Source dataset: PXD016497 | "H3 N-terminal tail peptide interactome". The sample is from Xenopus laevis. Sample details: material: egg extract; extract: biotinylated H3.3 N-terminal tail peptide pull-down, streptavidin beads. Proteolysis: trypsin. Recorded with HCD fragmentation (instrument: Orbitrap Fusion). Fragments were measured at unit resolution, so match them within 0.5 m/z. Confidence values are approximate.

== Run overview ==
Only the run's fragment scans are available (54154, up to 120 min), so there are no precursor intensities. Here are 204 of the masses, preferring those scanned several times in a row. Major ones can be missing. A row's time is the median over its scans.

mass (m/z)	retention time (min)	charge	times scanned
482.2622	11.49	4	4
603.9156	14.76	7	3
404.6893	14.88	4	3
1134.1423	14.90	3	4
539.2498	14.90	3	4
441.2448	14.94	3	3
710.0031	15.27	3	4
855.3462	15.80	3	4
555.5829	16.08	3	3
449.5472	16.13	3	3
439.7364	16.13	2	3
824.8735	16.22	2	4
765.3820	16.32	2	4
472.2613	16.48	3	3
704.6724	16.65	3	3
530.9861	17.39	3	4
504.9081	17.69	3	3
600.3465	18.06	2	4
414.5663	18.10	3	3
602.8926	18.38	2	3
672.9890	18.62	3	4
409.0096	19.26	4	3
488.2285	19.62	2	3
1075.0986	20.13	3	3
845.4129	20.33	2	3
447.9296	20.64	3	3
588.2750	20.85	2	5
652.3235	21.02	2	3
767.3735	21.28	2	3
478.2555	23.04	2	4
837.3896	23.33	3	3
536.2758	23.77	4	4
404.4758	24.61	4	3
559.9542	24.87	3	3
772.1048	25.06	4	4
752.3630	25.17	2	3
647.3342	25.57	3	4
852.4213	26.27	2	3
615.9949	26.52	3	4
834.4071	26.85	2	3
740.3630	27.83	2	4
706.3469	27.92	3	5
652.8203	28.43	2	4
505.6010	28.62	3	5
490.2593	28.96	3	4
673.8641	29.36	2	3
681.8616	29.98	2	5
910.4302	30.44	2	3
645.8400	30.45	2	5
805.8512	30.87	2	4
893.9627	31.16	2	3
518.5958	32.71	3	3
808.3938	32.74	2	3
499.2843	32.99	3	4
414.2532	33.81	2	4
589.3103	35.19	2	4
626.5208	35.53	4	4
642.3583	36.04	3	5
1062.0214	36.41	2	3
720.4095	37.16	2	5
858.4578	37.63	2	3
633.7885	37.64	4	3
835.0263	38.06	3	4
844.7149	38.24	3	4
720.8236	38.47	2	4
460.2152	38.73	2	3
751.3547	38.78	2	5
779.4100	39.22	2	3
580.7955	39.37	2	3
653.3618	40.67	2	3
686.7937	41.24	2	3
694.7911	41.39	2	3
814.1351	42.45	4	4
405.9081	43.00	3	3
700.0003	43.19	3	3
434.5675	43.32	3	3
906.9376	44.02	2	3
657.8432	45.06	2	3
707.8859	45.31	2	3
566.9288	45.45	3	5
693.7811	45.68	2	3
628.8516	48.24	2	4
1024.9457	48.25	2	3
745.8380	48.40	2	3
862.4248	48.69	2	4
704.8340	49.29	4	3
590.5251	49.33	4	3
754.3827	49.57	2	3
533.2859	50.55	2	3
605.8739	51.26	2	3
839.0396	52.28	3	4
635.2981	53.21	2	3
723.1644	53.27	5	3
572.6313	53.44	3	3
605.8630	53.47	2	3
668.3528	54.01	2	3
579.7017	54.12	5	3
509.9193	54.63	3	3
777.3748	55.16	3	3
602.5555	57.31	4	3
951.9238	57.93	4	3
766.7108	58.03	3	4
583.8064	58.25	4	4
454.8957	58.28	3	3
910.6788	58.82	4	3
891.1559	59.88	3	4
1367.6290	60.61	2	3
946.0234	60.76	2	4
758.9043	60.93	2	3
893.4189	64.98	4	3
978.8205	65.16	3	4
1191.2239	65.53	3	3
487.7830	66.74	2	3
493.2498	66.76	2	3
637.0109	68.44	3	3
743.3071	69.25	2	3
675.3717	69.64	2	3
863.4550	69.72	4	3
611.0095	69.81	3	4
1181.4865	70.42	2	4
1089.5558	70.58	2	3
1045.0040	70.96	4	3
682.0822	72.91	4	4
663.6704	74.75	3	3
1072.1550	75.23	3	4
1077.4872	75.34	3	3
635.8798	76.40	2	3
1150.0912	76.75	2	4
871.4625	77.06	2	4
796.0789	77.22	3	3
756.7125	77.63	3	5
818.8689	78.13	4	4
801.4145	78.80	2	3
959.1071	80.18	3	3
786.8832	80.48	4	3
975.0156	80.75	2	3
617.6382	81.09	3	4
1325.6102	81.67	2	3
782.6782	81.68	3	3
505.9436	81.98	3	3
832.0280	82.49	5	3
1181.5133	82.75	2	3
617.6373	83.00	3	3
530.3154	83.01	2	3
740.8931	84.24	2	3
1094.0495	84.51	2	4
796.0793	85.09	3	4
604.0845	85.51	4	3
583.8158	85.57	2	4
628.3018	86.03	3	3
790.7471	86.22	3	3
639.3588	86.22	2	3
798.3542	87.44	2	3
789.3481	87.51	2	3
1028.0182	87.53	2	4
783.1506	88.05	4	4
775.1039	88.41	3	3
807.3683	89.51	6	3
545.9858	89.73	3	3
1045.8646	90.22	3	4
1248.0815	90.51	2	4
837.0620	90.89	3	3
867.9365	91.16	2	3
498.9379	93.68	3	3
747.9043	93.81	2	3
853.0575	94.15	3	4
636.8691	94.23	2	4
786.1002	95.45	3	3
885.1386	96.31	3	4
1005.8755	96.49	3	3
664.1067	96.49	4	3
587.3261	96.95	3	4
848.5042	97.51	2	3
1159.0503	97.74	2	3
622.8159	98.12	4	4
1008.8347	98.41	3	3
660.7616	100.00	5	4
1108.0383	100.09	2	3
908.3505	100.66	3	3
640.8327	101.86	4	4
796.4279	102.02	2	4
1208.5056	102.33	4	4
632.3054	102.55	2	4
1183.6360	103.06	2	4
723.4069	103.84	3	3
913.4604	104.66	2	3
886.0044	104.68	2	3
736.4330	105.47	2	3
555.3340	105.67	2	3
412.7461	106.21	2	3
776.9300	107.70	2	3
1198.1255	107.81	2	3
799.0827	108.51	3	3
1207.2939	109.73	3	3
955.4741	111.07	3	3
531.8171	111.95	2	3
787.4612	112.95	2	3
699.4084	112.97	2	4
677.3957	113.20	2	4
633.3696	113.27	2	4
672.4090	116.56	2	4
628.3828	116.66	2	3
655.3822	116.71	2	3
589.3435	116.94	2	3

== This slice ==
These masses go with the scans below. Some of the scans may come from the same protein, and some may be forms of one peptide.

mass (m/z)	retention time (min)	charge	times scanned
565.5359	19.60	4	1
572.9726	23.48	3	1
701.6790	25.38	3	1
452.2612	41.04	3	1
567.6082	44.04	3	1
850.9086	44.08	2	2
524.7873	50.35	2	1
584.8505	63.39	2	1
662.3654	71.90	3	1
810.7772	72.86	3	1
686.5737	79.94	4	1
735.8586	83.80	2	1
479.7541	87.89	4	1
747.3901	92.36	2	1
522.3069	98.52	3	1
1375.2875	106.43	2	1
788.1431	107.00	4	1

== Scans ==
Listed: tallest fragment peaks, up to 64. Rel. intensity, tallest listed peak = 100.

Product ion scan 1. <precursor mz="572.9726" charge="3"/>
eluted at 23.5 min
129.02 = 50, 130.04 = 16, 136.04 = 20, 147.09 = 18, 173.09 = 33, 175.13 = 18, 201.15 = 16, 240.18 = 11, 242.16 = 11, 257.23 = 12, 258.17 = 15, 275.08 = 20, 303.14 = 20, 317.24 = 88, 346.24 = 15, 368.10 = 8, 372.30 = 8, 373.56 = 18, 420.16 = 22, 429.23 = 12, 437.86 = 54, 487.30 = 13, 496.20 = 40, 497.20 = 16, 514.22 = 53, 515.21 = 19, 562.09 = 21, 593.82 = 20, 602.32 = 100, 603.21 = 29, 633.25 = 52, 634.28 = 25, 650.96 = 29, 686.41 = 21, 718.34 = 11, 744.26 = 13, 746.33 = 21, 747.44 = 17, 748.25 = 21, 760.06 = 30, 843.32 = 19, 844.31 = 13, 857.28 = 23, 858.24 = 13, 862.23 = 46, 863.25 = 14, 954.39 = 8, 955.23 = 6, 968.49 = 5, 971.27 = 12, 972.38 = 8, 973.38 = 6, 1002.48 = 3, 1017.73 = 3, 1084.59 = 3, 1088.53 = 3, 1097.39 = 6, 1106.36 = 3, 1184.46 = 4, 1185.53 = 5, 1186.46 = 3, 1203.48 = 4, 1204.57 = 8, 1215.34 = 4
Putative peptide: RLPEHIQVDDPAAQK (confident)
Source protein: Translation initiation factor eIF2B subunit delta (eif2b4.L, A0A8J1KPQ8)
Peak identities:
129.02 = 50 a1+ or y1-H2O+, 130.04 = 16 unknown, 136.04 = 20 b2++, 147.09 = 18 y1+, 173.09 = 33 unknown, 175.13 = 18 unknown, 201.15 = 16 unknown, 240.18 = 11 unknown, 242.16 = 11 a2+, 257.23 = 12 unknown, 258.17 = 15 unknown, 275.08 = 20 y2+, 303.14 = 20 unknown, 317.24 = 88 b5++, 346.24 = 15 y3+, 368.10 = 8 unknown, 372.30 = 8 unknown, 373.56 = 18 b6++, 420.16 = 22 unknown, 429.23 = 12 unknown, 437.86 = 54 b7++, 487.30 = 13 b8++, 496.20 = 40 b4+, 497.20 = 16 unknown, 514.22 = 53 y5+, 515.21 = 19 y5+ M+1, 562.09 = 21 unknown, 593.82 = 20 unknown, 602.32 = 100 b10++, 603.21 = 29 unknown, 633.25 = 52 b5+, 634.28 = 25 b5+ M+1, 650.96 = 29 b11++, 686.41 = 21 b12++, 718.34 = 11 a6+, 744.26 = 13 y7+, 746.33 = 21 b6+, 747.44 = 17 unknown, 748.25 = 21 unknown, 760.06 = 30 unknown, 843.32 = 19 y8+, 844.31 = 13 y8+ M+1, 857.28 = 23 unknown, 858.24 = 13 unknown, 862.23 = 46 unknown, 863.25 = 14 unknown, 954.39 = 8 y9-NH3+, 955.23 = 6 y9-NH3+ M+1, 968.49 = 5 unknown, 971.27 = 12 y9+, 972.38 = 8 y9+ M+1, 973.38 = 6 unknown, 1002.48 = 3 unknown, 1017.73 = 3 unknown, 1084.59 = 3 y10+, 1088.53 = 3 b9+, 1097.39 = 6 unknown, 1106.36 = 3 unknown, 1184.46 = 4 unknown, 1185.53 = 5 b10-H2O+, 1186.46 = 3 unknown, 1203.48 = 4 b10+, 1204.57 = 8 y11-NH3+, 1215.34 = 4 unknown

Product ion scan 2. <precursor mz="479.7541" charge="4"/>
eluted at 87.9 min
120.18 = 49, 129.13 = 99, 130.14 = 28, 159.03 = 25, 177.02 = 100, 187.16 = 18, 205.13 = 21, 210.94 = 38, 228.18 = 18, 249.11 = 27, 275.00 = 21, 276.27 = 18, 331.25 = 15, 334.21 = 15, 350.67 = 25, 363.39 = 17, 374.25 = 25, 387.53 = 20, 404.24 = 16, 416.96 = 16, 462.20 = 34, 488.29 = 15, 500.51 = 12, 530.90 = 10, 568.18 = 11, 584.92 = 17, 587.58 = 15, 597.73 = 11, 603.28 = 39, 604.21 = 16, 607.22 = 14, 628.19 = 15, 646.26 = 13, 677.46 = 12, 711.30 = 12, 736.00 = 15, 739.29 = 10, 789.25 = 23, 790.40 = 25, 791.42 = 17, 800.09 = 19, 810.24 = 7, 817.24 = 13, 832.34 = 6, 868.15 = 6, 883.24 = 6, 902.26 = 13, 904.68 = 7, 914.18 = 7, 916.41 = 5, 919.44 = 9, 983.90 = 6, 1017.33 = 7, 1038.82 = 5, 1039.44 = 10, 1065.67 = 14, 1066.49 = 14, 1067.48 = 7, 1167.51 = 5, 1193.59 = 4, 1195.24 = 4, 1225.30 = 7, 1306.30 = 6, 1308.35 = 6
Putative peptide: LGFEEFKYLWDNVKK (confident)
Source protein: Calpain small subunit 1 (capns2.L, A0A1L8F971)
Peak identities:
120.18 = 49 immonium F, 129.13 = 99 y1-H2O+, 130.14 = 28 unknown, 159.03 = 25 immonium W, 177.02 = 100 unknown, 187.16 = 18 unknown, 205.13 = 21 unknown, 210.94 = 38 unknown, 228.18 = 18 unknown, 249.11 = 27 unknown, 275.00 = 21 y2+, 276.27 = 18 unknown, 331.25 = 15 unknown, 334.21 = 15 unknown, 350.67 = 25 unknown, 363.39 = 17 unknown, 374.25 = 25 y3+, 387.53 = 20 unknown, 404.24 = 16 unknown, 416.96 = 16 unknown, 462.20 = 34 unknown, 488.29 = 15 y4+, 500.51 = 12 unknown, 530.90 = 10 unknown, 568.18 = 11 unknown, 584.92 = 17 unknown, 587.58 = 15 unknown, 597.73 = 11 y9++, 603.28 = 39 y5+, 604.21 = 16 y5+ M+1, 607.22 = 14 unknown, 628.19 = 15 unknown, 646.26 = 13 unknown, 677.46 = 12 unknown, 711.30 = 12 unknown, 736.00 = 15 unknown, 739.29 = 10 unknown, 789.25 = 23 y6+, 790.40 = 25 unknown, 791.42 = 17 unknown, 800.09 = 19 y12++, 810.24 = 7 unknown, 817.24 = 13 unknown, 832.34 = 6 unknown, 868.15 = 6 unknown, 883.24 = 6 unknown, 902.26 = 13 y14++ or y7+, 904.68 = 7 unknown, 914.18 = 7 unknown, 916.41 = 5 unknown, 919.44 = 9 unknown, 983.90 = 6 unknown, 1017.33 = 7 unknown, 1038.82 = 5 unknown, 1039.44 = 10 unknown, 1065.67 = 14 y8+, 1066.49 = 14 unknown, 1067.48 = 7 unknown, 1167.51 = 5 unknown, 1193.59 = 4 y9+, 1195.24 = 4 unknown, 1225.30 = 7 unknown, 1306.30 = 6 unknown, 1308.35 = 6 unknown

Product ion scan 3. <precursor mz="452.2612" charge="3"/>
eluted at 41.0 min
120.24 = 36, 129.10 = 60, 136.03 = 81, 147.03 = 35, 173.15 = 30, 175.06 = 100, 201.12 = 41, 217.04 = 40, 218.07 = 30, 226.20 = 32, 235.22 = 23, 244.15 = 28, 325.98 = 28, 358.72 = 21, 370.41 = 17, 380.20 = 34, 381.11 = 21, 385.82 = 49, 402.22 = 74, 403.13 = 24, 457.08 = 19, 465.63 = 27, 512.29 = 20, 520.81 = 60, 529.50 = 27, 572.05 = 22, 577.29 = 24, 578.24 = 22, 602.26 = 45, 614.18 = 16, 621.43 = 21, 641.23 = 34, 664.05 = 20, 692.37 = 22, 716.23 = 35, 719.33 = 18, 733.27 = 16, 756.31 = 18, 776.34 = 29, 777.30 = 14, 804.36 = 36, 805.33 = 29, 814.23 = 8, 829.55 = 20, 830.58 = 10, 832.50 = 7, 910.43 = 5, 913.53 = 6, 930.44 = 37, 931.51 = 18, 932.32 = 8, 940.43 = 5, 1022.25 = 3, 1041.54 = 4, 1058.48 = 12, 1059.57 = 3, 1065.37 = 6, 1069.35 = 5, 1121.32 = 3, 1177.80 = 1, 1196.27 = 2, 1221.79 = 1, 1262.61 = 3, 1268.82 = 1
Putative peptide: unknown

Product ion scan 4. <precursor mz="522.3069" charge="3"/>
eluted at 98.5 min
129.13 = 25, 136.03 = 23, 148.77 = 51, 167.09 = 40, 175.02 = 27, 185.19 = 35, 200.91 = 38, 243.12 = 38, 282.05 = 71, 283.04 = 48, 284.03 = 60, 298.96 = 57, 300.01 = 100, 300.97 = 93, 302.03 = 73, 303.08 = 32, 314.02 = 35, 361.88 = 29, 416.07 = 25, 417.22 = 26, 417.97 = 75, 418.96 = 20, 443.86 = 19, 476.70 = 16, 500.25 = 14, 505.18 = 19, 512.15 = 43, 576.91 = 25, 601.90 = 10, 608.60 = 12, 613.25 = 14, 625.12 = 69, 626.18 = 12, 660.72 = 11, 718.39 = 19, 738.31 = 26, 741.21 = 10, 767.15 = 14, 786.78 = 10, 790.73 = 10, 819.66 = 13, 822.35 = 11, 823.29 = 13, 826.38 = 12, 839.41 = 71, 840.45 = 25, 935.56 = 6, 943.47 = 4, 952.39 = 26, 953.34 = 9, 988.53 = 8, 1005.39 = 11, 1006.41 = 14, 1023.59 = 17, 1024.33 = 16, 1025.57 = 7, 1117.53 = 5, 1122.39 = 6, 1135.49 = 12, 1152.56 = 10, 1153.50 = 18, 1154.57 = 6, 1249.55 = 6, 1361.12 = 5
Putative peptide: ISVLEALTLLNNHK (confident)
Source protein: NADH dehydrogenase [ubiquinone] 1 alpha subcomplex assembly factor 4 (MGC130934, Q3KQ61)
Peak identities:
129.13 = 25 unknown, 136.03 = 23 unknown, 148.77 = 51 unknown, 167.09 = 40 unknown, 175.02 = 27 unknown, 185.19 = 35 unknown, 200.91 = 38 b2+, 243.12 = 38 unknown, 282.05 = 71 b3-H2O+, 283.04 = 48 unknown, 284.03 = 60 y2+, 298.96 = 57 unknown, 300.01 = 100 b3+, 300.97 = 93 unknown, 302.03 = 73 unknown, 303.08 = 32 unknown, 314.02 = 35 unknown, 361.88 = 29 unknown, 416.07 = 25 unknown, 417.22 = 26 unknown, 417.97 = 75 unknown, 418.96 = 20 unknown, 443.86 = 19 unknown, 476.70 = 16 y8++, 500.25 = 14 unknown, 505.18 = 19 unknown, 512.15 = 43 y4+, 576.91 = 25 y10++, 601.90 = 10 unknown, 608.60 = 12 unknown, 613.25 = 14 b6+, 625.12 = 69 y5+, 626.18 = 12 y5+ M+1, 660.72 = 11 unknown, 718.39 = 19 unknown, 738.31 = 26 y6+, 741.21 = 10 unknown, 767.15 = 14 unknown, 786.78 = 10 unknown, 790.73 = 10 unknown, 819.66 = 13 unknown, 822.35 = 11 y7-NH3+, 823.29 = 13 unknown, 826.38 = 12 unknown, 839.41 = 71 y7+, 840.45 = 25 y7+ M+1, 935.56 = 6 unknown, 943.47 = 4 unknown, 952.39 = 26 y8+, 953.34 = 9 y8+ M+1, 988.53 = 8 unknown, 1005.39 = 11 unknown, 1006.41 = 14 y9-NH3+, 1023.59 = 17 y9+, 1024.33 = 16 unknown, 1025.57 = 7 unknown, 1117.53 = 5 unknown, 1122.39 = 6 unknown, 1135.49 = 12 y10-NH3+, 1152.56 = 10 y10+, 1153.50 = 18 unknown, 1154.57 = 6 unknown, 1249.55 = 6 unknown, 1361.12 = 5 unknown

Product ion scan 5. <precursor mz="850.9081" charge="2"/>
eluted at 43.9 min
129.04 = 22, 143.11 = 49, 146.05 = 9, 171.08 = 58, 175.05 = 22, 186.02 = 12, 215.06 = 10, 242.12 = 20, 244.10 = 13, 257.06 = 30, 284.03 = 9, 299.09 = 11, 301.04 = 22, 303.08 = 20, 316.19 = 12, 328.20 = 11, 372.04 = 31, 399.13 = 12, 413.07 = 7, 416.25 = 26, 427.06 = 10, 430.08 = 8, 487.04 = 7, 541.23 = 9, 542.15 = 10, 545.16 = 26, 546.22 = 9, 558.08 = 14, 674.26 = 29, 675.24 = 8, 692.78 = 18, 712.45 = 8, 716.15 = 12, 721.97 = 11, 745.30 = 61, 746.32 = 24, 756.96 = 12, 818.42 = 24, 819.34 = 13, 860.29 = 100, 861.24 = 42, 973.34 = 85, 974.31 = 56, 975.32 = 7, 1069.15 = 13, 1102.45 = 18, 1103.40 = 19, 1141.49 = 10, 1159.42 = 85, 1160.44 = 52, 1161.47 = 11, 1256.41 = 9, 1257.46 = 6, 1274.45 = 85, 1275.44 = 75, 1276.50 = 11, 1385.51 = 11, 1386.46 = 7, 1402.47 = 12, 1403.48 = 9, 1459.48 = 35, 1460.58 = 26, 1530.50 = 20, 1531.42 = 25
Putative peptide: AVAGQDGEIDAEELQR (confident)
Source protein: EF-hand domain-containing protein (XELAEV_18047136mg, A0A974BUG2)
Peak identities:
129.04 = 22 unknown, 143.11 = 49 a2+, 146.05 = 9 unknown, 171.08 = 58 b2+, 175.05 = 22 y1+, 186.02 = 12 unknown, 215.06 = 10 unknown, 242.12 = 20 b3+, 244.10 = 13 unknown, 257.06 = 30 unknown, 284.03 = 9 unknown, 299.09 = 11 b4+, 301.04 = 22 unknown, 303.08 = 20 y2+, 316.19 = 12 unknown, 328.20 = 11 unknown, 372.04 = 31 unknown, 399.13 = 12 a5+ or y3-NH3+, 413.07 = 7 unknown, 416.25 = 26 y3+, 427.06 = 10 b5+, 430.08 = 8 unknown, 487.04 = 7 y8++, 541.23 = 9 unknown, 542.15 = 10 b6+, 545.16 = 26 y4+, 546.22 = 9 y4+ M+1, 558.08 = 14 unknown, 674.26 = 29 y5+, 675.24 = 8 y5+ M+1, 692.78 = 18 y12-H2O++, 712.45 = 8 unknown, 716.15 = 12 unknown, 721.97 = 11 unknown, 745.30 = 61 y6+, 746.32 = 24 y6+ M+1, 756.96 = 12 unknown, 818.42 = 24 unknown, 819.34 = 13 unknown, 860.29 = 100 y7+, 861.24 = 42 y7+ M+1, 973.34 = 85 y8+, 974.31 = 56 y8+ M+1, 975.32 = 7 unknown, 1069.15 = 13 unknown, 1102.45 = 18 y9+, 1103.40 = 19 unknown, 1141.49 = 10 y10-H2O+, 1159.42 = 85 y10+, 1160.44 = 52 y10+ M+1, 1161.47 = 11 unknown, 1256.41 = 9 y11-H2O+, 1257.46 = 6 unknown, 1274.45 = 85 y11+, 1275.44 = 75 y11+ M+1, 1276.50 = 11 unknown, 1385.51 = 11 y12-NH3+, 1386.46 = 7 y12-NH3+ M+1, 1402.47 = 12 y12+, 1403.48 = 9 y12+ M+1, 1459.48 = 35 y13+, 1460.58 = 26 y13+ M+1, 1530.50 = 20 y14+, 1531.42 = 25 unknown

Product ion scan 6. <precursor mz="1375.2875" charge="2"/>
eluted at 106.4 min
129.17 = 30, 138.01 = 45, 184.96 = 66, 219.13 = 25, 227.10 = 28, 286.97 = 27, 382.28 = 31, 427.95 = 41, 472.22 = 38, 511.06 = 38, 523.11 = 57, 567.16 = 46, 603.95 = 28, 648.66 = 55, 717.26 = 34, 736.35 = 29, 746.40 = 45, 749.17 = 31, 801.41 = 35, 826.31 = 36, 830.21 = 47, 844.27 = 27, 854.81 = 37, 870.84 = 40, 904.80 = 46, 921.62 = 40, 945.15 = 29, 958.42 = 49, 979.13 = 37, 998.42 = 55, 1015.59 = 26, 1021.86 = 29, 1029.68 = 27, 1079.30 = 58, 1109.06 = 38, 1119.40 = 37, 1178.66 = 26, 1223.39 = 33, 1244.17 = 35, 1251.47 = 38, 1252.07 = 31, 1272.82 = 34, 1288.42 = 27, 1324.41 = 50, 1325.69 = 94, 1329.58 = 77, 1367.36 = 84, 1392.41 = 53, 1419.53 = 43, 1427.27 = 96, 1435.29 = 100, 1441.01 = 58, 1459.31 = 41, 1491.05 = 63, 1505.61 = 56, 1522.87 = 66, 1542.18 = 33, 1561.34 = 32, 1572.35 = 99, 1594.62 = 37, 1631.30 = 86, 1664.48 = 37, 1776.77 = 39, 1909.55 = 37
Putative peptide: no peptide assigned

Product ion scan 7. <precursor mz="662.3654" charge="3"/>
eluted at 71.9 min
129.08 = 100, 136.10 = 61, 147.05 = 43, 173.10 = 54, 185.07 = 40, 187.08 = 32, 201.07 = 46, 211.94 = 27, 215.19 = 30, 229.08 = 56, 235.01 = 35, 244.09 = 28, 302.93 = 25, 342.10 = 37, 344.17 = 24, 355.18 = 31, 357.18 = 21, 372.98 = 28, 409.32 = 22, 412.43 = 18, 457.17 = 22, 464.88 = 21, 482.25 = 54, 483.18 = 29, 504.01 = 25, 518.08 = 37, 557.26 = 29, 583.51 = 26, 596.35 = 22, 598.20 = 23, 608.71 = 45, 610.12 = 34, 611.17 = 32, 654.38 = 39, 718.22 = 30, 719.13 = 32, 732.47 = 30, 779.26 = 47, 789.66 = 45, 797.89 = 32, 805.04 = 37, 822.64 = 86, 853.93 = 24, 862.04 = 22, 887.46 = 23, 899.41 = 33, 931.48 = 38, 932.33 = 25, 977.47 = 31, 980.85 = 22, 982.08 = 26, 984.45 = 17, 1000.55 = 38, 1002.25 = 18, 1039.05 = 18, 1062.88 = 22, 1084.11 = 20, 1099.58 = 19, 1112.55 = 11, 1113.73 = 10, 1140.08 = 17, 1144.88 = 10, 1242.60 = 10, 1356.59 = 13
Putative peptide: NNISSLNELNYLKPLPR (confident)
Source protein: Cilia- and flagella-associated protein 410 (cfap410.S, Q68EZ7)
Peak identities:
129.08 = 100 unknown, 136.10 = 61 immonium Y, 147.05 = 43 unknown, 173.10 = 54 unknown, 185.07 = 40 unknown, 187.08 = 32 unknown, 201.07 = 46 a2+, 211.94 = 27 b2-NH3+, 215.19 = 30 unknown, 229.08 = 56 b2+, 235.01 = 35 unknown, 244.09 = 28 unknown, 302.93 = 25 unknown, 342.10 = 37 b3+, 344.17 = 24 unknown, 355.18 = 31 unknown, 357.18 = 21 unknown, 372.98 = 28 unknown, 409.32 = 22 unknown, 412.43 = 18 unknown, 457.17 = 22 unknown, 464.88 = 21 unknown, 482.25 = 54 y4+, 483.18 = 29 unknown, 504.01 = 25 unknown, 518.08 = 37 unknown, 557.26 = 29 y9++, 583.51 = 26 unknown, 596.35 = 22 unknown, 598.20 = 23 unknown, 608.71 = 45 unknown, 610.12 = 34 unknown, 611.17 = 32 unknown, 654.38 = 39 unknown, 718.22 = 30 unknown, 719.13 = 32 unknown, 732.47 = 30 unknown, 779.26 = 47 y13++, 789.66 = 45 unknown, 797.89 = 32 unknown, 805.04 = 37 unknown, 822.64 = 86 y14++, 853.93 = 24 unknown, 862.04 = 22 unknown, 887.46 = 23 unknown, 899.41 = 33 unknown, 931.48 = 38 unknown, 932.33 = 25 unknown, 977.47 = 31 unknown, 980.85 = 22 unknown, 982.08 = 26 unknown, 984.45 = 17 unknown, 1000.55 = 38 y8+, 1002.25 = 18 unknown, 1039.05 = 18 unknown, 1062.88 = 22 unknown, 1084.11 = 20 unknown, 1099.58 = 19 b10+, 1112.55 = 11 unknown, 1113.73 = 10 unknown, 1140.08 = 17 unknown, 1144.88 = 10 unknown, 1242.60 = 10 y10+, 1356.59 = 13 y11+

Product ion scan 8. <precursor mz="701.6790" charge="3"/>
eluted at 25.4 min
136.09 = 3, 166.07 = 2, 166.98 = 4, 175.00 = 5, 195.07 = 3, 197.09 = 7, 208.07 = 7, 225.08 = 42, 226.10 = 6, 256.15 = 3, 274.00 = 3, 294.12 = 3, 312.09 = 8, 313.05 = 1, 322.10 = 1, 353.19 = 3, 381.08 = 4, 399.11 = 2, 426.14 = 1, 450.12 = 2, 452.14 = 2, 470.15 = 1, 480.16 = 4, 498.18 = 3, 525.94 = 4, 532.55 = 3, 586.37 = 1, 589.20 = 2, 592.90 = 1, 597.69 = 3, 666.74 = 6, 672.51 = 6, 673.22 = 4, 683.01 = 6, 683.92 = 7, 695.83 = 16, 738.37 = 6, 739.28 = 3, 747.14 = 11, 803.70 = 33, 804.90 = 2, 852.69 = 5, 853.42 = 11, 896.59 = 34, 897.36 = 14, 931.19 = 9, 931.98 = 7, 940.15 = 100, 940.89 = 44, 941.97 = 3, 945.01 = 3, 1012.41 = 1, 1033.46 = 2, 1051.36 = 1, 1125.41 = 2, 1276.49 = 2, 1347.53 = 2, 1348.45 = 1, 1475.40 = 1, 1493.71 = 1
Putative peptide: SHSSVIQANESEEVRQFR (confident)
Source protein: Calpain small subunit 1 (capns2.L, A0A1L8F971)
Peak identities:
136.09 = 3 unknown, 166.07 = 2 unknown, 166.98 = 4 unknown, 175.00 = 5 y1+, 195.07 = 3 unknown, 197.09 = 7 a2+, 208.07 = 7 unknown, 225.08 = 42 b2+, 226.10 = 6 unknown, 256.15 = 3 unknown, 274.00 = 3 unknown, 294.12 = 3 b3-H2O+, 312.09 = 8 b3+, 313.05 = 1 unknown, 322.10 = 1 unknown, 353.19 = 3 y5++, 381.08 = 4 b4-H2O+, 399.11 = 2 b4+, 426.14 = 1 unknown, 450.12 = 2 unknown, 452.14 = 2 unknown, 470.15 = 1 unknown, 480.16 = 4 b5-H2O+, 498.18 = 3 b5+, 525.94 = 4 y8++, 532.55 = 3 unknown, 586.37 = 1 unknown, 589.20 = 2 unknown, 592.90 = 1 unknown, 597.69 = 3 unknown, 666.74 = 6 unknown, 672.51 = 6 unknown, 673.22 = 4 unknown, 683.01 = 6 y11++, 683.92 = 7 unknown, 695.83 = 16 precursor-H2O+++, 738.37 = 6 unknown, 739.28 = 3 unknown, 747.14 = 11 y12++, 803.70 = 33 y13++, 804.90 = 2 unknown, 852.69 = 5 unknown, 853.42 = 11 y14++, 896.59 = 34 y15++, 897.36 = 14 unknown, 931.19 = 9 y16-H2O++, 931.98 = 7 unknown, 940.15 = 100 y16++, 940.89 = 44 unknown, 941.97 = 3 unknown, 945.01 = 3 unknown, 1012.41 = 1 unknown, 1033.46 = 2 unknown, 1051.36 = 1 unknown, 1125.41 = 2 unknown, 1276.49 = 2 unknown, 1347.53 = 2 unknown, 1348.45 = 1 unknown, 1475.40 = 1 unknown, 1493.71 = 1 unknown

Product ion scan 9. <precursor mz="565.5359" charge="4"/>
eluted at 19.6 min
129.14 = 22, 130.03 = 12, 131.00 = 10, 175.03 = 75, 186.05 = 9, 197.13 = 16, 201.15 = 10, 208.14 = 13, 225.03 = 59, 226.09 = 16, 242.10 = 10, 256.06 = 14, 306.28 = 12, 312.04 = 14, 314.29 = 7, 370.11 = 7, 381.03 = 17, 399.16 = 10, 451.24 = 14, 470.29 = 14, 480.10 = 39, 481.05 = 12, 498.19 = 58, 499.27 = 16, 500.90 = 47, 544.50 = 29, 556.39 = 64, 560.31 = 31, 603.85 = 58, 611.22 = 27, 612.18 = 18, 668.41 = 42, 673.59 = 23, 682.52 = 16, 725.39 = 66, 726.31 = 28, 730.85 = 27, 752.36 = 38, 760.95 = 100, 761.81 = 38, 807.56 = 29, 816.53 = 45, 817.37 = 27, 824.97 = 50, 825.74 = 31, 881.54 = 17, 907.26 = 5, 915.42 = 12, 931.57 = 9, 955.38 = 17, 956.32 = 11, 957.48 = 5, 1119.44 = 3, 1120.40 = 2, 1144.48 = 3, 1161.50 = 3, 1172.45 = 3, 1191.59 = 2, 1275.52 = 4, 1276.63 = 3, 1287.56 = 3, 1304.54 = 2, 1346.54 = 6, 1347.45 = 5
Compared with scan 8, the neutral mass is about 156.10 Da heavier. Shared peaks include scan 8's b2+, b3+, b4+, b5+ and y1+. Shifted by that mass, divided by the ion's charge: scan 8's y8++ to 603.85 (y9++ here), y11++ to 760.95 (y12++ here), y12++ to 824.97 (y13++ here), y13++ to 881.54 (y14++ here).
Putative peptide: SHSSVIQANESEEVRQFRR (confident)
Source protein: Calpain small subunit 1 (capns2.L, A0A1L8F971)
Peak identities:
129.14 = 22 unknown, 130.03 = 12 unknown, 131.00 = 10 unknown, 175.03 = 75 y1+, 186.05 = 9 unknown, 197.13 = 16 a2+, 201.15 = 10 unknown, 208.14 = 13 unknown, 225.03 = 59 b2+, 226.09 = 16 unknown, 242.10 = 10 unknown, 256.06 = 14 unknown, 306.28 = 12 b6++, 312.04 = 14 b3+, 314.29 = 7 y2-NH3+, 370.11 = 7 b7++, 381.03 = 17 b4-H2O+, 399.16 = 10 b4+, 451.24 = 14 unknown, 470.29 = 14 unknown, 480.10 = 39 b5-H2O+, 481.05 = 12 b5-H2O+ M+1, 498.19 = 58 b5+, 499.27 = 16 b5+ M+1, 500.90 = 47 unknown, 544.50 = 29 unknown, 556.39 = 64 unknown, 560.31 = 31 y8++, 603.85 = 58 y9++, 611.22 = 27 b6+, 612.18 = 18 unknown, 668.41 = 42 y10++, 673.59 = 23 unknown, 682.52 = 16 unknown, 725.39 = 66 y11++, 726.31 = 28 unknown, 730.85 = 27 unknown, 752.36 = 38 unknown, 760.95 = 100 y12++, 761.81 = 38 unknown, 807.56 = 29 unknown, 816.53 = 45 unknown, 817.37 = 27 unknown, 824.97 = 50 y13++, 825.74 = 31 unknown, 881.54 = 17 y14++, 907.26 = 5 b9-NH3+, 915.42 = 12 unknown, 931.57 = 9 unknown, 955.38 = 17 unknown, 956.32 = 11 unknown, 957.48 = 5 unknown, 1119.44 = 3 y8+, 1120.40 = 2 unknown, 1144.48 = 3 unknown, 1161.50 = 3 unknown, 1172.45 = 3 unknown, 1191.59 = 2 unknown, 1275.52 = 4 unknown, 1276.63 = 3 unknown, 1287.56 = 3 unknown, 1304.54 = 2 unknown, 1346.54 = 6 unknown, 1347.45 = 5 unknown

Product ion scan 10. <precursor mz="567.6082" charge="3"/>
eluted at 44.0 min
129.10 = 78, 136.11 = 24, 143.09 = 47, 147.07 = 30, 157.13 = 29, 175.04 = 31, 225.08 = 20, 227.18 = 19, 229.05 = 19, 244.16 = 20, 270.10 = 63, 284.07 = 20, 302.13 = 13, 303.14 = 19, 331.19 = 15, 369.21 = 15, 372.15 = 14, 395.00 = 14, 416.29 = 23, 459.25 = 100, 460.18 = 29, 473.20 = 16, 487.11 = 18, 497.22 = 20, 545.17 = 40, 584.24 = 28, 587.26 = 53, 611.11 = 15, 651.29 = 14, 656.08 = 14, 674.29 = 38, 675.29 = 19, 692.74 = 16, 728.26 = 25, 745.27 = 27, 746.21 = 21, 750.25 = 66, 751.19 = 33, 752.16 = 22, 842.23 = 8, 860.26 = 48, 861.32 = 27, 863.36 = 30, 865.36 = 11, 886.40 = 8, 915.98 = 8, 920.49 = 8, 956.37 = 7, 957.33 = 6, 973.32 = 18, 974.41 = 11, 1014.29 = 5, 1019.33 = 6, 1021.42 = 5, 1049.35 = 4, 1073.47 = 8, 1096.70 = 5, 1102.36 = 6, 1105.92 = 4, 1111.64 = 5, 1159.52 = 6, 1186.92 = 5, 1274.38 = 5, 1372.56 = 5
Same neutral mass as scan 5, at another charge and at about the same time. Shared peaks include that scan's y5+, y6+, y7+, y8+, y8++, y9+, y10+ and y11+.
Putative peptide: AVAGQDGEIDAEELQR (confident)
Source protein: EF-hand domain-containing protein (XELAEV_18047136mg, A0A974BUG2)
Peak identities:
129.10 = 78 unknown, 136.11 = 24 unknown, 143.09 = 47 a2+, 147.07 = 30 unknown, 157.13 = 29 y1-H2O+, 175.04 = 31 y1+, 225.08 = 20 b3-NH3+, 227.18 = 19 unknown, 229.05 = 19 unknown, 244.16 = 20 unknown, 270.10 = 63 unknown, 284.07 = 20 unknown, 302.13 = 13 unknown, 303.14 = 19 y2+, 331.19 = 15 unknown, 369.21 = 15 unknown, 372.15 = 14 unknown, 395.00 = 14 unknown, 416.29 = 23 y3+, 459.25 = 100 unknown, 460.18 = 29 unknown, 473.20 = 16 unknown, 487.11 = 18 y8++, 497.22 = 20 unknown, 545.17 = 40 y4+, 584.24 = 28 unknown, 587.26 = 53 unknown, 611.11 = 15 unknown, 651.29 = 14 unknown, 656.08 = 14 unknown, 674.29 = 38 y5+, 675.29 = 19 y5+ M+1, 692.74 = 16 y12-H2O++, 728.26 = 25 b8+, 745.27 = 27 y6+, 746.21 = 21 unknown, 750.25 = 66 unknown, 751.19 = 33 unknown, 752.16 = 22 unknown, 842.23 = 8 unknown, 860.26 = 48 y7+, 861.32 = 27 y7+ M+1, 863.36 = 30 unknown, 865.36 = 11 unknown, 886.40 = 8 unknown, 915.98 = 8 unknown, 920.49 = 8 unknown, 956.37 = 7 b10+, 957.33 = 6 unknown, 973.32 = 18 y8+, 974.41 = 11 y8+ M+1, 1014.29 = 5 unknown, 1019.33 = 6 unknown, 1021.42 = 5 unknown, 1049.35 = 4 unknown, 1073.47 = 8 unknown, 1096.70 = 5 unknown, 1102.36 = 6 y9+, 1105.92 = 4 unknown, 1111.64 = 5 unknown, 1159.52 = 6 y10+, 1186.92 = 5 unknown, 1274.38 = 5 y11+, 1372.56 = 5 unknown

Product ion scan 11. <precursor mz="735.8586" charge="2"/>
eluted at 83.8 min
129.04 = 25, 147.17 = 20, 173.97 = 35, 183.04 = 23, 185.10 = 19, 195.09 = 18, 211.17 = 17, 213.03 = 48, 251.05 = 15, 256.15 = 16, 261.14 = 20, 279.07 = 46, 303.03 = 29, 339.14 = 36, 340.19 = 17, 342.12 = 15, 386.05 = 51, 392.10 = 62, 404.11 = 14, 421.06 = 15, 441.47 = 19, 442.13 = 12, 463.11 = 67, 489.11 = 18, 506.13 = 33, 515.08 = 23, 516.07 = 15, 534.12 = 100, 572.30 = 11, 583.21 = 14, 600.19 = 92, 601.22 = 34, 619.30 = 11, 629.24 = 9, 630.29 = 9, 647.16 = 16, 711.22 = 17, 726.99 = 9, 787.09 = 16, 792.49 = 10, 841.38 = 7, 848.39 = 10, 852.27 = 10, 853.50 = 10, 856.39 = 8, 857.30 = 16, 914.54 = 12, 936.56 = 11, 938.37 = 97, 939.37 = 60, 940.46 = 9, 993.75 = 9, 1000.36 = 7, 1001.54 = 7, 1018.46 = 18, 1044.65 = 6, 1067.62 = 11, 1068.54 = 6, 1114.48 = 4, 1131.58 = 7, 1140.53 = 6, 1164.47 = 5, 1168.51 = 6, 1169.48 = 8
Putative peptide: (+42.01)-METEPLQPLENK (confident)
Source protein: DNA topoisomerase 2 (top2a.L, Q6INT0)
Peak identities:
129.04 = 25 y1-H2O+, 147.17 = 20 y1+, 173.97 = 35 b1+, 183.04 = 23 unknown, 185.10 = 19 unknown, 195.09 = 18 unknown, 211.17 = 17 unknown, 213.03 = 48 unknown, 251.05 = 15 unknown, 256.15 = 16 unknown, 261.14 = 20 y2+, 279.07 = 46 unknown, 303.03 = 29 b2+, 339.14 = 36 unknown, 340.19 = 17 unknown, 342.12 = 15 unknown, 386.05 = 51 b3-H2O+, 392.10 = 62 unknown, 404.11 = 14 b3+, 421.06 = 15 unknown, 441.47 = 19 unknown, 442.13 = 12 unknown, 463.11 = 67 unknown, 489.11 = 18 unknown, 506.13 = 33 unknown, 515.08 = 23 b4-H2O+, 516.07 = 15 unknown, 534.12 = 100 y9++, 572.30 = 11 unknown, 583.21 = 14 y5-NH3+, 600.19 = 92 y5+, 601.22 = 34 y5+ M+1, 619.30 = 11 unknown, 629.24 = 9 unknown, 630.29 = 9 b5+, 647.16 = 16 unknown, 711.22 = 17 y6-NH3+, 726.99 = 9 precursor-H2O++, 787.09 = 16 unknown, 792.49 = 10 unknown, 841.38 = 7 y7+, 848.39 = 10 unknown, 852.27 = 10 unknown, 853.50 = 10 unknown, 856.39 = 8 unknown, 857.30 = 16 unknown, 914.54 = 12 unknown, 936.56 = 11 unknown, 938.37 = 97 y8+, 939.37 = 60 y8+ M+1, 940.46 = 9 unknown, 993.75 = 9 unknown, 1000.36 = 7 unknown, 1001.54 = 7 unknown, 1018.46 = 18 unknown, 1044.65 = 6 unknown, 1067.62 = 11 y9+, 1068.54 = 6 y9+ M+1, 1114.48 = 4 unknown, 1131.58 = 7 unknown, 1140.53 = 6 unknown, 1164.47 = 5 unknown, 1168.51 = 6 y10+, 1169.48 = 8 unknown

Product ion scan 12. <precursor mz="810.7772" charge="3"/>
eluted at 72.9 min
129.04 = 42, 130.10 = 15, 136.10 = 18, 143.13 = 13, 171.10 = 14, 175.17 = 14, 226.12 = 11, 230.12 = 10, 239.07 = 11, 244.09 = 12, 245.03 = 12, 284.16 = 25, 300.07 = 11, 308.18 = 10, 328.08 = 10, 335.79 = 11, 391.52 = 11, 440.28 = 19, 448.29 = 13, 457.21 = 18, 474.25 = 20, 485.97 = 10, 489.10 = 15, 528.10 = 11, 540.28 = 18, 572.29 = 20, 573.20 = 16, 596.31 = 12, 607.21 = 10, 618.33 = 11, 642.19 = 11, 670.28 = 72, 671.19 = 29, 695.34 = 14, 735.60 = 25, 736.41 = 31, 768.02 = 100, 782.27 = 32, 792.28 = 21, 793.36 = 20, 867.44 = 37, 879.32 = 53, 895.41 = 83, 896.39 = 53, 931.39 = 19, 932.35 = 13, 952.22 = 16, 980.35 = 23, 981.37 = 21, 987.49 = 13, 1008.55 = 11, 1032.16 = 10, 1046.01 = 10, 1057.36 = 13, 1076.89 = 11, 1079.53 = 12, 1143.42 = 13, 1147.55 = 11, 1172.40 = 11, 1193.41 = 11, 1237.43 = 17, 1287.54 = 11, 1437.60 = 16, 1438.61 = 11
Putative peptide: KDINGAIKFYEQQLSLAHQVK (probable) / IEGRPGATLPPM(+15.99)DFSILETKLK with an M+1 precursor (unlikely)
Source protein: Tetratricopeptide repeat protein 28 (LOC108707095, A0A8J0U1U6)
Peak identities (top candidate):
129.04 = 42 y1-H2O+, 130.10 = 15 unknown, 136.10 = 18 immonium Y, 143.13 = 13 unknown, 171.10 = 14 unknown, 175.17 = 14 unknown, 226.12 = 11 b2-H2O+, 230.12 = 10 unknown, 239.07 = 11 unknown, 244.09 = 12 b2+, 245.03 = 12 unknown, 284.16 = 25 unknown, 300.07 = 11 b6++, 308.18 = 10 unknown, 328.08 = 10 unknown, 335.79 = 11 unknown, 391.52 = 11 unknown, 440.28 = 19 unknown, 448.29 = 13 y8++, 457.21 = 18 unknown, 474.25 = 20 unknown, 485.97 = 10 unknown, 489.10 = 15 unknown, 528.10 = 11 b5+, 540.28 = 18 unknown, 572.29 = 20 unknown, 573.20 = 16 unknown, 596.31 = 12 unknown, 607.21 = 10 unknown, 618.33 = 11 unknown, 642.19 = 11 unknown, 670.28 = 72 unknown, 671.19 = 29 unknown, 695.34 = 14 unknown, 735.60 = 25 unknown, 736.41 = 31 unknown, 768.02 = 100 y20+++ or b13++, 782.27 = 32 y7+, 792.28 = 21 unknown, 793.36 = 20 unknown, 867.44 = 37 unknown, 879.32 = 53 unknown, 895.41 = 83 y8+, 896.39 = 53 y8+ M+1, 931.39 = 19 unknown, 932.35 = 13 unknown, 952.22 = 16 y16++, 980.35 = 23 unknown, 981.37 = 21 unknown, 987.49 = 13 b9+, 1008.55 = 11 unknown, 1032.16 = 10 unknown, 1046.01 = 10 unknown, 1057.36 = 13 unknown, 1076.89 = 11 unknown, 1079.53 = 12 unknown, 1143.42 = 13 unknown, 1147.55 = 11 unknown, 1172.40 = 11 unknown, 1193.41 = 11 unknown, 1237.43 = 17 unknown, 1287.54 = 11 unknown, 1437.60 = 16 unknown, 1438.61 = 11 unknown

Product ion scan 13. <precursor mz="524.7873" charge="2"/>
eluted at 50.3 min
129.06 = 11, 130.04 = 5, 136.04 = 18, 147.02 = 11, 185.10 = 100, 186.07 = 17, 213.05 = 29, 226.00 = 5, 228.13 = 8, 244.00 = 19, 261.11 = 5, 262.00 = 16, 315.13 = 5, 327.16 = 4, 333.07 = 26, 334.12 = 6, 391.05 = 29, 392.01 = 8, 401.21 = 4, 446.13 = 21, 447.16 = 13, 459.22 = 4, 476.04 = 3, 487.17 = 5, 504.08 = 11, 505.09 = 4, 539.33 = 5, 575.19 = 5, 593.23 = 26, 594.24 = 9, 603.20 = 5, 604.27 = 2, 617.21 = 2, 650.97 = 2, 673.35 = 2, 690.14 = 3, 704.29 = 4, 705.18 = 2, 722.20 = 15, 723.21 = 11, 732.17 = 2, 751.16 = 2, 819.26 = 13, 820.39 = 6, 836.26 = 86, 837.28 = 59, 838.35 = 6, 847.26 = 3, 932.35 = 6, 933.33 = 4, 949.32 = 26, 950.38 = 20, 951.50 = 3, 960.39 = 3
Putative peptide: VLNEFLADK (confident)
Source protein: Elongation factor 1-beta (XELAEV_18044959mg, A0A974BZV8)
Peak identities:
129.06 = 11 y1-H2O+, 130.04 = 5 unknown, 136.04 = 18 unknown, 147.02 = 11 y1+, 185.10 = 100 a2+, 186.07 = 17 unknown, 213.05 = 29 b2+, 226.00 = 5 unknown, 228.13 = 8 unknown, 244.00 = 19 y2-H2O+, 261.11 = 5 unknown, 262.00 = 16 y2+, 315.13 = 5 y3-H2O+, 327.16 = 4 b3+, 333.07 = 26 y3+, 334.12 = 6 unknown, 391.05 = 29 unknown, 392.01 = 8 unknown, 401.21 = 4 unknown, 446.13 = 21 y4+, 447.16 = 13 unknown, 459.22 = 4 unknown, 476.04 = 3 unknown, 487.17 = 5 unknown, 504.08 = 11 unknown, 505.09 = 4 unknown, 539.33 = 5 unknown, 575.19 = 5 unknown, 593.23 = 26 y5+, 594.24 = 9 y5+ M+1, 603.20 = 5 b5+, 604.27 = 2 b5+ M+1, 617.21 = 2 unknown, 650.97 = 2 unknown, 673.35 = 2 unknown, 690.14 = 3 unknown, 704.29 = 4 y6-H2O+, 705.18 = 2 unknown, 722.20 = 15 y6+, 723.21 = 11 unknown, 732.17 = 2 unknown, 751.16 = 2 unknown, 819.26 = 13 y7-NH3+, 820.39 = 6 y7-NH3+ M+1, 836.26 = 86 y7+, 837.28 = 59 y7+ M+1, 838.35 = 6 unknown, 847.26 = 3 unknown, 932.35 = 6 y8-NH3+, 933.33 = 4 y8-NH3+ M+1, 949.32 = 26 y8+, 950.38 = 20 y8+ M+1, 951.50 = 3 unknown, 960.39 = 3 unknown

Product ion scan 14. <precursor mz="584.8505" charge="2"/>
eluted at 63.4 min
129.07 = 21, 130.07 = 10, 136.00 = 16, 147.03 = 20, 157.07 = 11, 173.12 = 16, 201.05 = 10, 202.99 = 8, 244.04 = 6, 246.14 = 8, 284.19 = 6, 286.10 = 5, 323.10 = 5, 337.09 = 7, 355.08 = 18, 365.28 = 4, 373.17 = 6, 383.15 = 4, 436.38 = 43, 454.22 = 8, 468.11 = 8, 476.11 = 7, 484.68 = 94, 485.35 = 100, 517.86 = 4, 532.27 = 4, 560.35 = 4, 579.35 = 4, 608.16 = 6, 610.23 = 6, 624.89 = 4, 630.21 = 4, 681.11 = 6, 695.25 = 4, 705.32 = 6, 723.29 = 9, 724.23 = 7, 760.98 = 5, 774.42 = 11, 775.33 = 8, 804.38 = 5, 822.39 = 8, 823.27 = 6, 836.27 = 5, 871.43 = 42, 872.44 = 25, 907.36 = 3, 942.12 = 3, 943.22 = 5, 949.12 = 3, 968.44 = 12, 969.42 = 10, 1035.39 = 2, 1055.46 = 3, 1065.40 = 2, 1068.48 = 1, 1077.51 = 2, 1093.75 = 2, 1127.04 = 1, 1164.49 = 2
Putative peptide: LSPPTLNSIVK (confident)
Source protein: EF-hand domain-containing protein (XELAEV_18047136mg, A0A974BUG2)
Peak identities:
129.07 = 21 y1-H2O+, 130.07 = 10 unknown, 136.00 = 16 unknown, 147.03 = 20 y1+, 157.07 = 11 unknown, 173.12 = 16 a2+, 201.05 = 10 b2+, 202.99 = 8 unknown, 244.04 = 6 unknown, 246.14 = 8 y2+, 284.19 = 6 unknown, 286.10 = 5 unknown, 323.10 = 5 unknown, 337.09 = 7 y6++, 355.08 = 18 unknown, 365.28 = 4 unknown, 373.17 = 6 unknown, 383.15 = 4 unknown, 436.38 = 43 y8++, 454.22 = 8 unknown, 468.11 = 8 a5+, 476.11 = 7 unknown, 484.68 = 94 y9++, 485.35 = 100 unknown, 517.86 = 4 unknown, 532.27 = 4 unknown, 560.35 = 4 y5+, 579.35 = 4 unknown, 608.16 = 6 unknown, 610.23 = 6 unknown, 624.89 = 4 unknown, 630.21 = 4 unknown, 681.11 = 6 unknown, 695.25 = 4 unknown, 705.32 = 6 b7-H2O+, 723.29 = 9 b7+, 724.23 = 7 unknown, 760.98 = 5 unknown, 774.42 = 11 y7+, 775.33 = 8 unknown, 804.38 = 5 unknown, 822.39 = 8 unknown, 823.27 = 6 unknown, 836.27 = 5 unknown, 871.43 = 42 y8+, 872.44 = 25 y8+ M+1, 907.36 = 3 unknown, 942.12 = 3 unknown, 943.22 = 5 unknown, 949.12 = 3 unknown, 968.44 = 12 y9+, 969.42 = 10 unknown, 1035.39 = 2 unknown, 1055.46 = 3 y10+, 1065.40 = 2 unknown, 1068.48 = 1 unknown, 1077.51 = 2 unknown, 1093.75 = 2 unknown, 1127.04 = 1 unknown, 1164.49 = 2 unknown

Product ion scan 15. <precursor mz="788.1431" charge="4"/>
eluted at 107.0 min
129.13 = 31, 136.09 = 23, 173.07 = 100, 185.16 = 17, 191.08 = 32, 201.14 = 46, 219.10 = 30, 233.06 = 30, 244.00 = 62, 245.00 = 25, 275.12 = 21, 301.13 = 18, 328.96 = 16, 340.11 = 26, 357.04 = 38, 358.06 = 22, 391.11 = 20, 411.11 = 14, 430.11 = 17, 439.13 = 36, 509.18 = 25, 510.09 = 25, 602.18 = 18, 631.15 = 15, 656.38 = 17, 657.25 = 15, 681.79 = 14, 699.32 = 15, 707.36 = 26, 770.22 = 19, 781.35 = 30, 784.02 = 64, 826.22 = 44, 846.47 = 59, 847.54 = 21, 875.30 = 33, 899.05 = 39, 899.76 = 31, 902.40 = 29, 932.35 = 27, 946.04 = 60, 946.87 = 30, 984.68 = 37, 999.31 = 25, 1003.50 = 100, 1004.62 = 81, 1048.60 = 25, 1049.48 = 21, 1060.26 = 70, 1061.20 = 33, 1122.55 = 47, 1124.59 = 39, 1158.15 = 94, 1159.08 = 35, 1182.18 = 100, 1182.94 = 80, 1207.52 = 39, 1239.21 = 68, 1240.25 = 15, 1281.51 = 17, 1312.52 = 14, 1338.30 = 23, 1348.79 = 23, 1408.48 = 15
Putative peptide: QDLVAFIDELDSLEAKEREEESQSLAGK (confident)
Source protein: DNA topoisomerase 2 (top2a.L, Q6INT0)
Peak identities:
129.13 = 31 y1-H2O+, 136.09 = 23 unknown, 173.07 = 100 unknown, 185.16 = 17 unknown, 191.08 = 32 unknown, 201.14 = 46 unknown, 219.10 = 30 unknown, 233.06 = 30 unknown, 244.00 = 62 b2+, 245.00 = 25 unknown, 275.12 = 21 y3+, 301.13 = 18 unknown, 328.96 = 16 unknown, 340.11 = 26 b3-NH3+, 357.04 = 38 b3+, 358.06 = 22 unknown, 391.11 = 20 unknown, 411.11 = 14 unknown, 430.11 = 17 unknown, 439.13 = 36 unknown, 509.18 = 25 b5-H2O+, 510.09 = 25 unknown, 602.18 = 18 y16+++, 631.15 = 15 y17+++, 656.38 = 17 b6-H2O+, 657.25 = 15 unknown, 681.79 = 14 y12++, 699.32 = 15 unknown, 707.36 = 26 y19+++, 770.22 = 19 unknown, 781.35 = 30 y14++, 784.02 = 64 precursor-H2O++++, 826.22 = 44 y22+++, 846.47 = 59 unknown, 847.54 = 21 unknown, 875.30 = 33 y23+++, 899.05 = 39 y24+++, 899.76 = 31 unknown, 902.40 = 29 b8+ or y16++, 932.35 = 27 unknown, 946.04 = 60 y17++, 946.87 = 30 unknown, 984.68 = 37 unknown, 999.31 = 25 unknown, 1003.50 = 100 y18++, 1004.62 = 81 unknown, 1048.60 = 25 unknown, 1049.48 = 21 unknown, 1060.26 = 70 y19++, 1061.20 = 33 unknown, 1122.55 = 47 unknown, 1124.59 = 39 y20++, 1158.15 = 94 unknown, 1159.08 = 35 unknown, 1182.18 = 100 y21++, 1182.94 = 80 unknown, 1207.52 = 39 unknown, 1239.21 = 68 unknown, 1240.25 = 15 unknown, 1281.51 = 17 unknown, 1312.52 = 14 y23++, 1338.30 = 23 b23++, 1348.79 = 23 unknown, 1408.48 = 15 unknown

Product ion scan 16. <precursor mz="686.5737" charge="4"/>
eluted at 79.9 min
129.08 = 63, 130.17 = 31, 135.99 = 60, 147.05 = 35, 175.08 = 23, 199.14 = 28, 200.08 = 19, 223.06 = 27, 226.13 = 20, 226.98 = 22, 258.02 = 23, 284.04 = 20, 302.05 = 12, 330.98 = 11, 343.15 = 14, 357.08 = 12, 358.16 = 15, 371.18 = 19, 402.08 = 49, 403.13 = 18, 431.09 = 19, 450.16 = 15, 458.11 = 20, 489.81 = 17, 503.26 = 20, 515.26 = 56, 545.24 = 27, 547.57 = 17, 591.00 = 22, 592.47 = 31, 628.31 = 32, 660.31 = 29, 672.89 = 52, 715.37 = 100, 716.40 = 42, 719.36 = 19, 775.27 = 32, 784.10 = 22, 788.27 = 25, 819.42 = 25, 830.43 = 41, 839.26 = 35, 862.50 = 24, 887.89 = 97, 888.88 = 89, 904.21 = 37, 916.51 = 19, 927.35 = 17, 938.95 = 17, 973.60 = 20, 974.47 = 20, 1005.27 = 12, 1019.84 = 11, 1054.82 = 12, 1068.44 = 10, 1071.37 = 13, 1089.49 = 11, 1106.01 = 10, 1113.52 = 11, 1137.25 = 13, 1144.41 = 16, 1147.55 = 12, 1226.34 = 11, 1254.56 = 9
Putative peptide: QELSFYSIPEFEEWKNNTESHK with an M+1 precursor (probable)
Source protein: DNA topoisomerase 2 (top2a.L, Q6INT0)
Peak identities:
129.08 = 63 y1-H2O+, 130.17 = 31 unknown, 135.99 = 60 immonium Y, 147.05 = 35 y1+, 175.08 = 23 unknown, 199.14 = 28 unknown, 200.08 = 19 unknown, 223.06 = 27 unknown, 226.13 = 20 unknown, 226.98 = 22 unknown, 258.02 = 23 b2+, 284.04 = 20 y2+, 302.05 = 12 unknown, 330.98 = 11 unknown, 343.15 = 14 a3+, 357.08 = 12 unknown, 358.16 = 15 y6++, 371.18 = 19 y3+ or b3+, 402.08 = 49 unknown, 403.13 = 18 unknown, 431.09 = 19 unknown, 450.16 = 15 unknown, 458.11 = 20 b4+, 489.81 = 17 unknown, 503.26 = 20 unknown, 515.26 = 56 unknown, 545.24 = 27 unknown, 547.57 = 17 unknown, 591.00 = 22 unknown, 592.47 = 31 y14+++, 628.31 = 32 unknown, 660.31 = 29 unknown, 672.89 = 52 unknown, 715.37 = 100 y6+, 716.40 = 42 y6+ M+1, 719.36 = 19 unknown, 775.27 = 32 y12++, 784.10 = 22 unknown, 788.27 = 25 unknown, 819.42 = 25 unknown, 830.43 = 41 unknown, 839.26 = 35 y13++, 862.50 = 24 unknown, 887.89 = 97 y14++, 888.88 = 89 unknown, 904.21 = 37 unknown, 916.51 = 19 unknown, 927.35 = 17 unknown, 938.95 = 17 unknown, 973.60 = 20 unknown, 974.47 = 20 unknown, 1005.27 = 12 unknown, 1019.84 = 11 unknown, 1054.82 = 12 unknown, 1068.44 = 10 unknown, 1071.37 = 13 b17++, 1089.49 = 11 unknown, 1106.01 = 10 unknown, 1113.52 = 11 unknown, 1137.25 = 13 unknown, 1144.41 = 16 unknown, 1147.55 = 12 unknown, 1226.34 = 11 unknown, 1254.56 = 9 y10-H2O+

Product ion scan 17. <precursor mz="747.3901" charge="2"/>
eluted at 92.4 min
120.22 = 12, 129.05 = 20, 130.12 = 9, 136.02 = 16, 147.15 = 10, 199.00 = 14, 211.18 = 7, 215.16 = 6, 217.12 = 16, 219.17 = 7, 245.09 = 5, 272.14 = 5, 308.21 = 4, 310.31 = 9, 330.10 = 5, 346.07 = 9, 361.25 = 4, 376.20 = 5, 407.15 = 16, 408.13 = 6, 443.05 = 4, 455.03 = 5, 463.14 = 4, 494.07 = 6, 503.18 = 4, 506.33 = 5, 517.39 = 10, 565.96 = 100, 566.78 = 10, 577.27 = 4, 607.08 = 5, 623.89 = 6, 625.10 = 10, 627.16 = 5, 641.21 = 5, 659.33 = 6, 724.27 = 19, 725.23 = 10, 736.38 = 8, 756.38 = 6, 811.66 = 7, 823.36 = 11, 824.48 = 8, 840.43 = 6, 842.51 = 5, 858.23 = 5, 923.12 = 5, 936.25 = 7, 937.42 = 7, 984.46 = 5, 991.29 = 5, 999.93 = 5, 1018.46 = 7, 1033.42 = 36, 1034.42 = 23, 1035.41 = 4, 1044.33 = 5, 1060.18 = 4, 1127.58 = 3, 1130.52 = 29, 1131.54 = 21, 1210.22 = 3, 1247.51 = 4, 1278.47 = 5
Putative peptide: ESFPPLVVMSPYK (confident)
Source protein: NADH dehydrogenase [ubiquinone] 1 alpha subcomplex subunit 7 (ndufa7.L, A0A974DYD5)
Peak identities:
120.22 = 12 immonium F, 129.05 = 20 y1-H2O+, 130.12 = 9 unknown, 136.02 = 16 immonium Y, 147.15 = 10 y1+, 199.00 = 14 b2-H2O+, 211.18 = 7 unknown, 215.16 = 6 unknown, 217.12 = 16 b2+, 219.17 = 7 unknown, 245.09 = 5 unknown, 272.14 = 5 unknown, 308.21 = 4 unknown, 310.31 = 9 y2+, 330.10 = 5 unknown, 346.07 = 9 b3-H2O+, 361.25 = 4 unknown, 376.20 = 5 unknown, 407.15 = 16 y3+, 408.13 = 6 y3+ M+1, 443.05 = 4 b4-H2O+, 455.03 = 5 unknown, 463.14 = 4 unknown, 494.07 = 6 y4+, 503.18 = 4 unknown, 506.33 = 5 unknown, 517.39 = 10 y9++, 565.96 = 100 y10++, 566.78 = 10 unknown, 577.27 = 4 unknown, 607.08 = 5 unknown, 623.89 = 6 unknown, 625.10 = 10 y5+, 627.16 = 5 unknown, 641.21 = 5 unknown, 659.33 = 6 unknown, 724.27 = 19 y6+, 725.23 = 10 y6+ M+1, 736.38 = 8 unknown, 756.38 = 6 unknown, 811.66 = 7 unknown, 823.36 = 11 y7+, 824.48 = 8 unknown, 840.43 = 6 unknown, 842.51 = 5 unknown, 858.23 = 5 unknown, 923.12 = 5 unknown, 936.25 = 7 unknown, 937.42 = 7 unknown, 984.46 = 5 unknown, 991.29 = 5 unknown, 999.93 = 5 unknown, 1018.46 = 7 unknown, 1033.42 = 36 y9+, 1034.42 = 23 y9+ M+1, 1035.41 = 4 unknown, 1044.33 = 5 unknown, 1060.18 = 4 unknown, 1127.58 = 3 unknown, 1130.52 = 29 y10+, 1131.54 = 21 y10+ M+1, 1210.22 = 3 unknown, 1247.51 = 4 unknown, 1278.47 = 5 unknown

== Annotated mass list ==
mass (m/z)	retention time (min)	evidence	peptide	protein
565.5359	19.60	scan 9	SHSSVIQANESEEVRQFRR	capns2.L
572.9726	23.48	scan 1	RLPEHIQVDDPAAQK	eif2b4.L
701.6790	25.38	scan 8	SHSSVIQANESEEVRQFR	capns2.L
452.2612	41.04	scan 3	unknown	-
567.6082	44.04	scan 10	AVAGQDGEIDAEELQR	EF-hand domain-containing protein (A0A974BUG2)
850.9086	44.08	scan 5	AVAGQDGEIDAEELQR	EF-hand domain-containing protein (A0A974BUG2)
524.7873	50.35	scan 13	VLNEFLADK	Elongation factor 1-beta (A0A974BZV8)
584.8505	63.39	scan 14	LSPPTLNSIVK	EF-hand domain-containing protein (A0A974BUG2)
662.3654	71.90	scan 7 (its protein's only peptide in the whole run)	NNISSLNELNYLKPLPR	cfap410.S (rests on one peptide)
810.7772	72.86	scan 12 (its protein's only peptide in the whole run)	KDINGAIKFYEQQLSLAHQVK	Tetratricopeptide repeat protein 28 (A0A8J0U1U6) (rests on one peptide)
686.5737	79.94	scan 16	QELSFYSIPEFEEWKNNTESHK with an M+1 precursor	top2a.L
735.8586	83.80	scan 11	(+42.01)-METEPLQPLENK	top2a.L
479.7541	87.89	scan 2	LGFEEFKYLWDNVKK	capns2.L
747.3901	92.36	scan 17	ESFPPLVVMSPYK	ndufa7.L
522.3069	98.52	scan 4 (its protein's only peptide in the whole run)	ISVLEALTLLNNHK	NADH dehydrogenase [ubiquinone] 1 alpha subcomplex assembly factor 4 (Q3KQ61) (rests on one peptide)
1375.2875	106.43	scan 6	unknown	-
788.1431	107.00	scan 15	QDLVAFIDELDSLEAKEREEESQSLAGK	top2a.L

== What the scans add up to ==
- Scans 2, 8 and 9: 3 peptides of Calpain small subunit 1 (capns2.L, A0A1L8F971). These scans cover residues 45-63 and 119-133 of its 228 residues.
- Scans 5, 10 and 14: 2 peptides of EF-hand domain-containing protein (XELAEV_18047136mg, A0A974BUG2). These scans cover residues 90-105 and 185-195 of its 247 residues.
- Scans 11, 15 and 16: 3 peptides of DNA topoisomerase 2 (top2a.L, Q6INT0). These scans cover residues 1-12, 583-604 and 1159-1186 of its 1579 residues.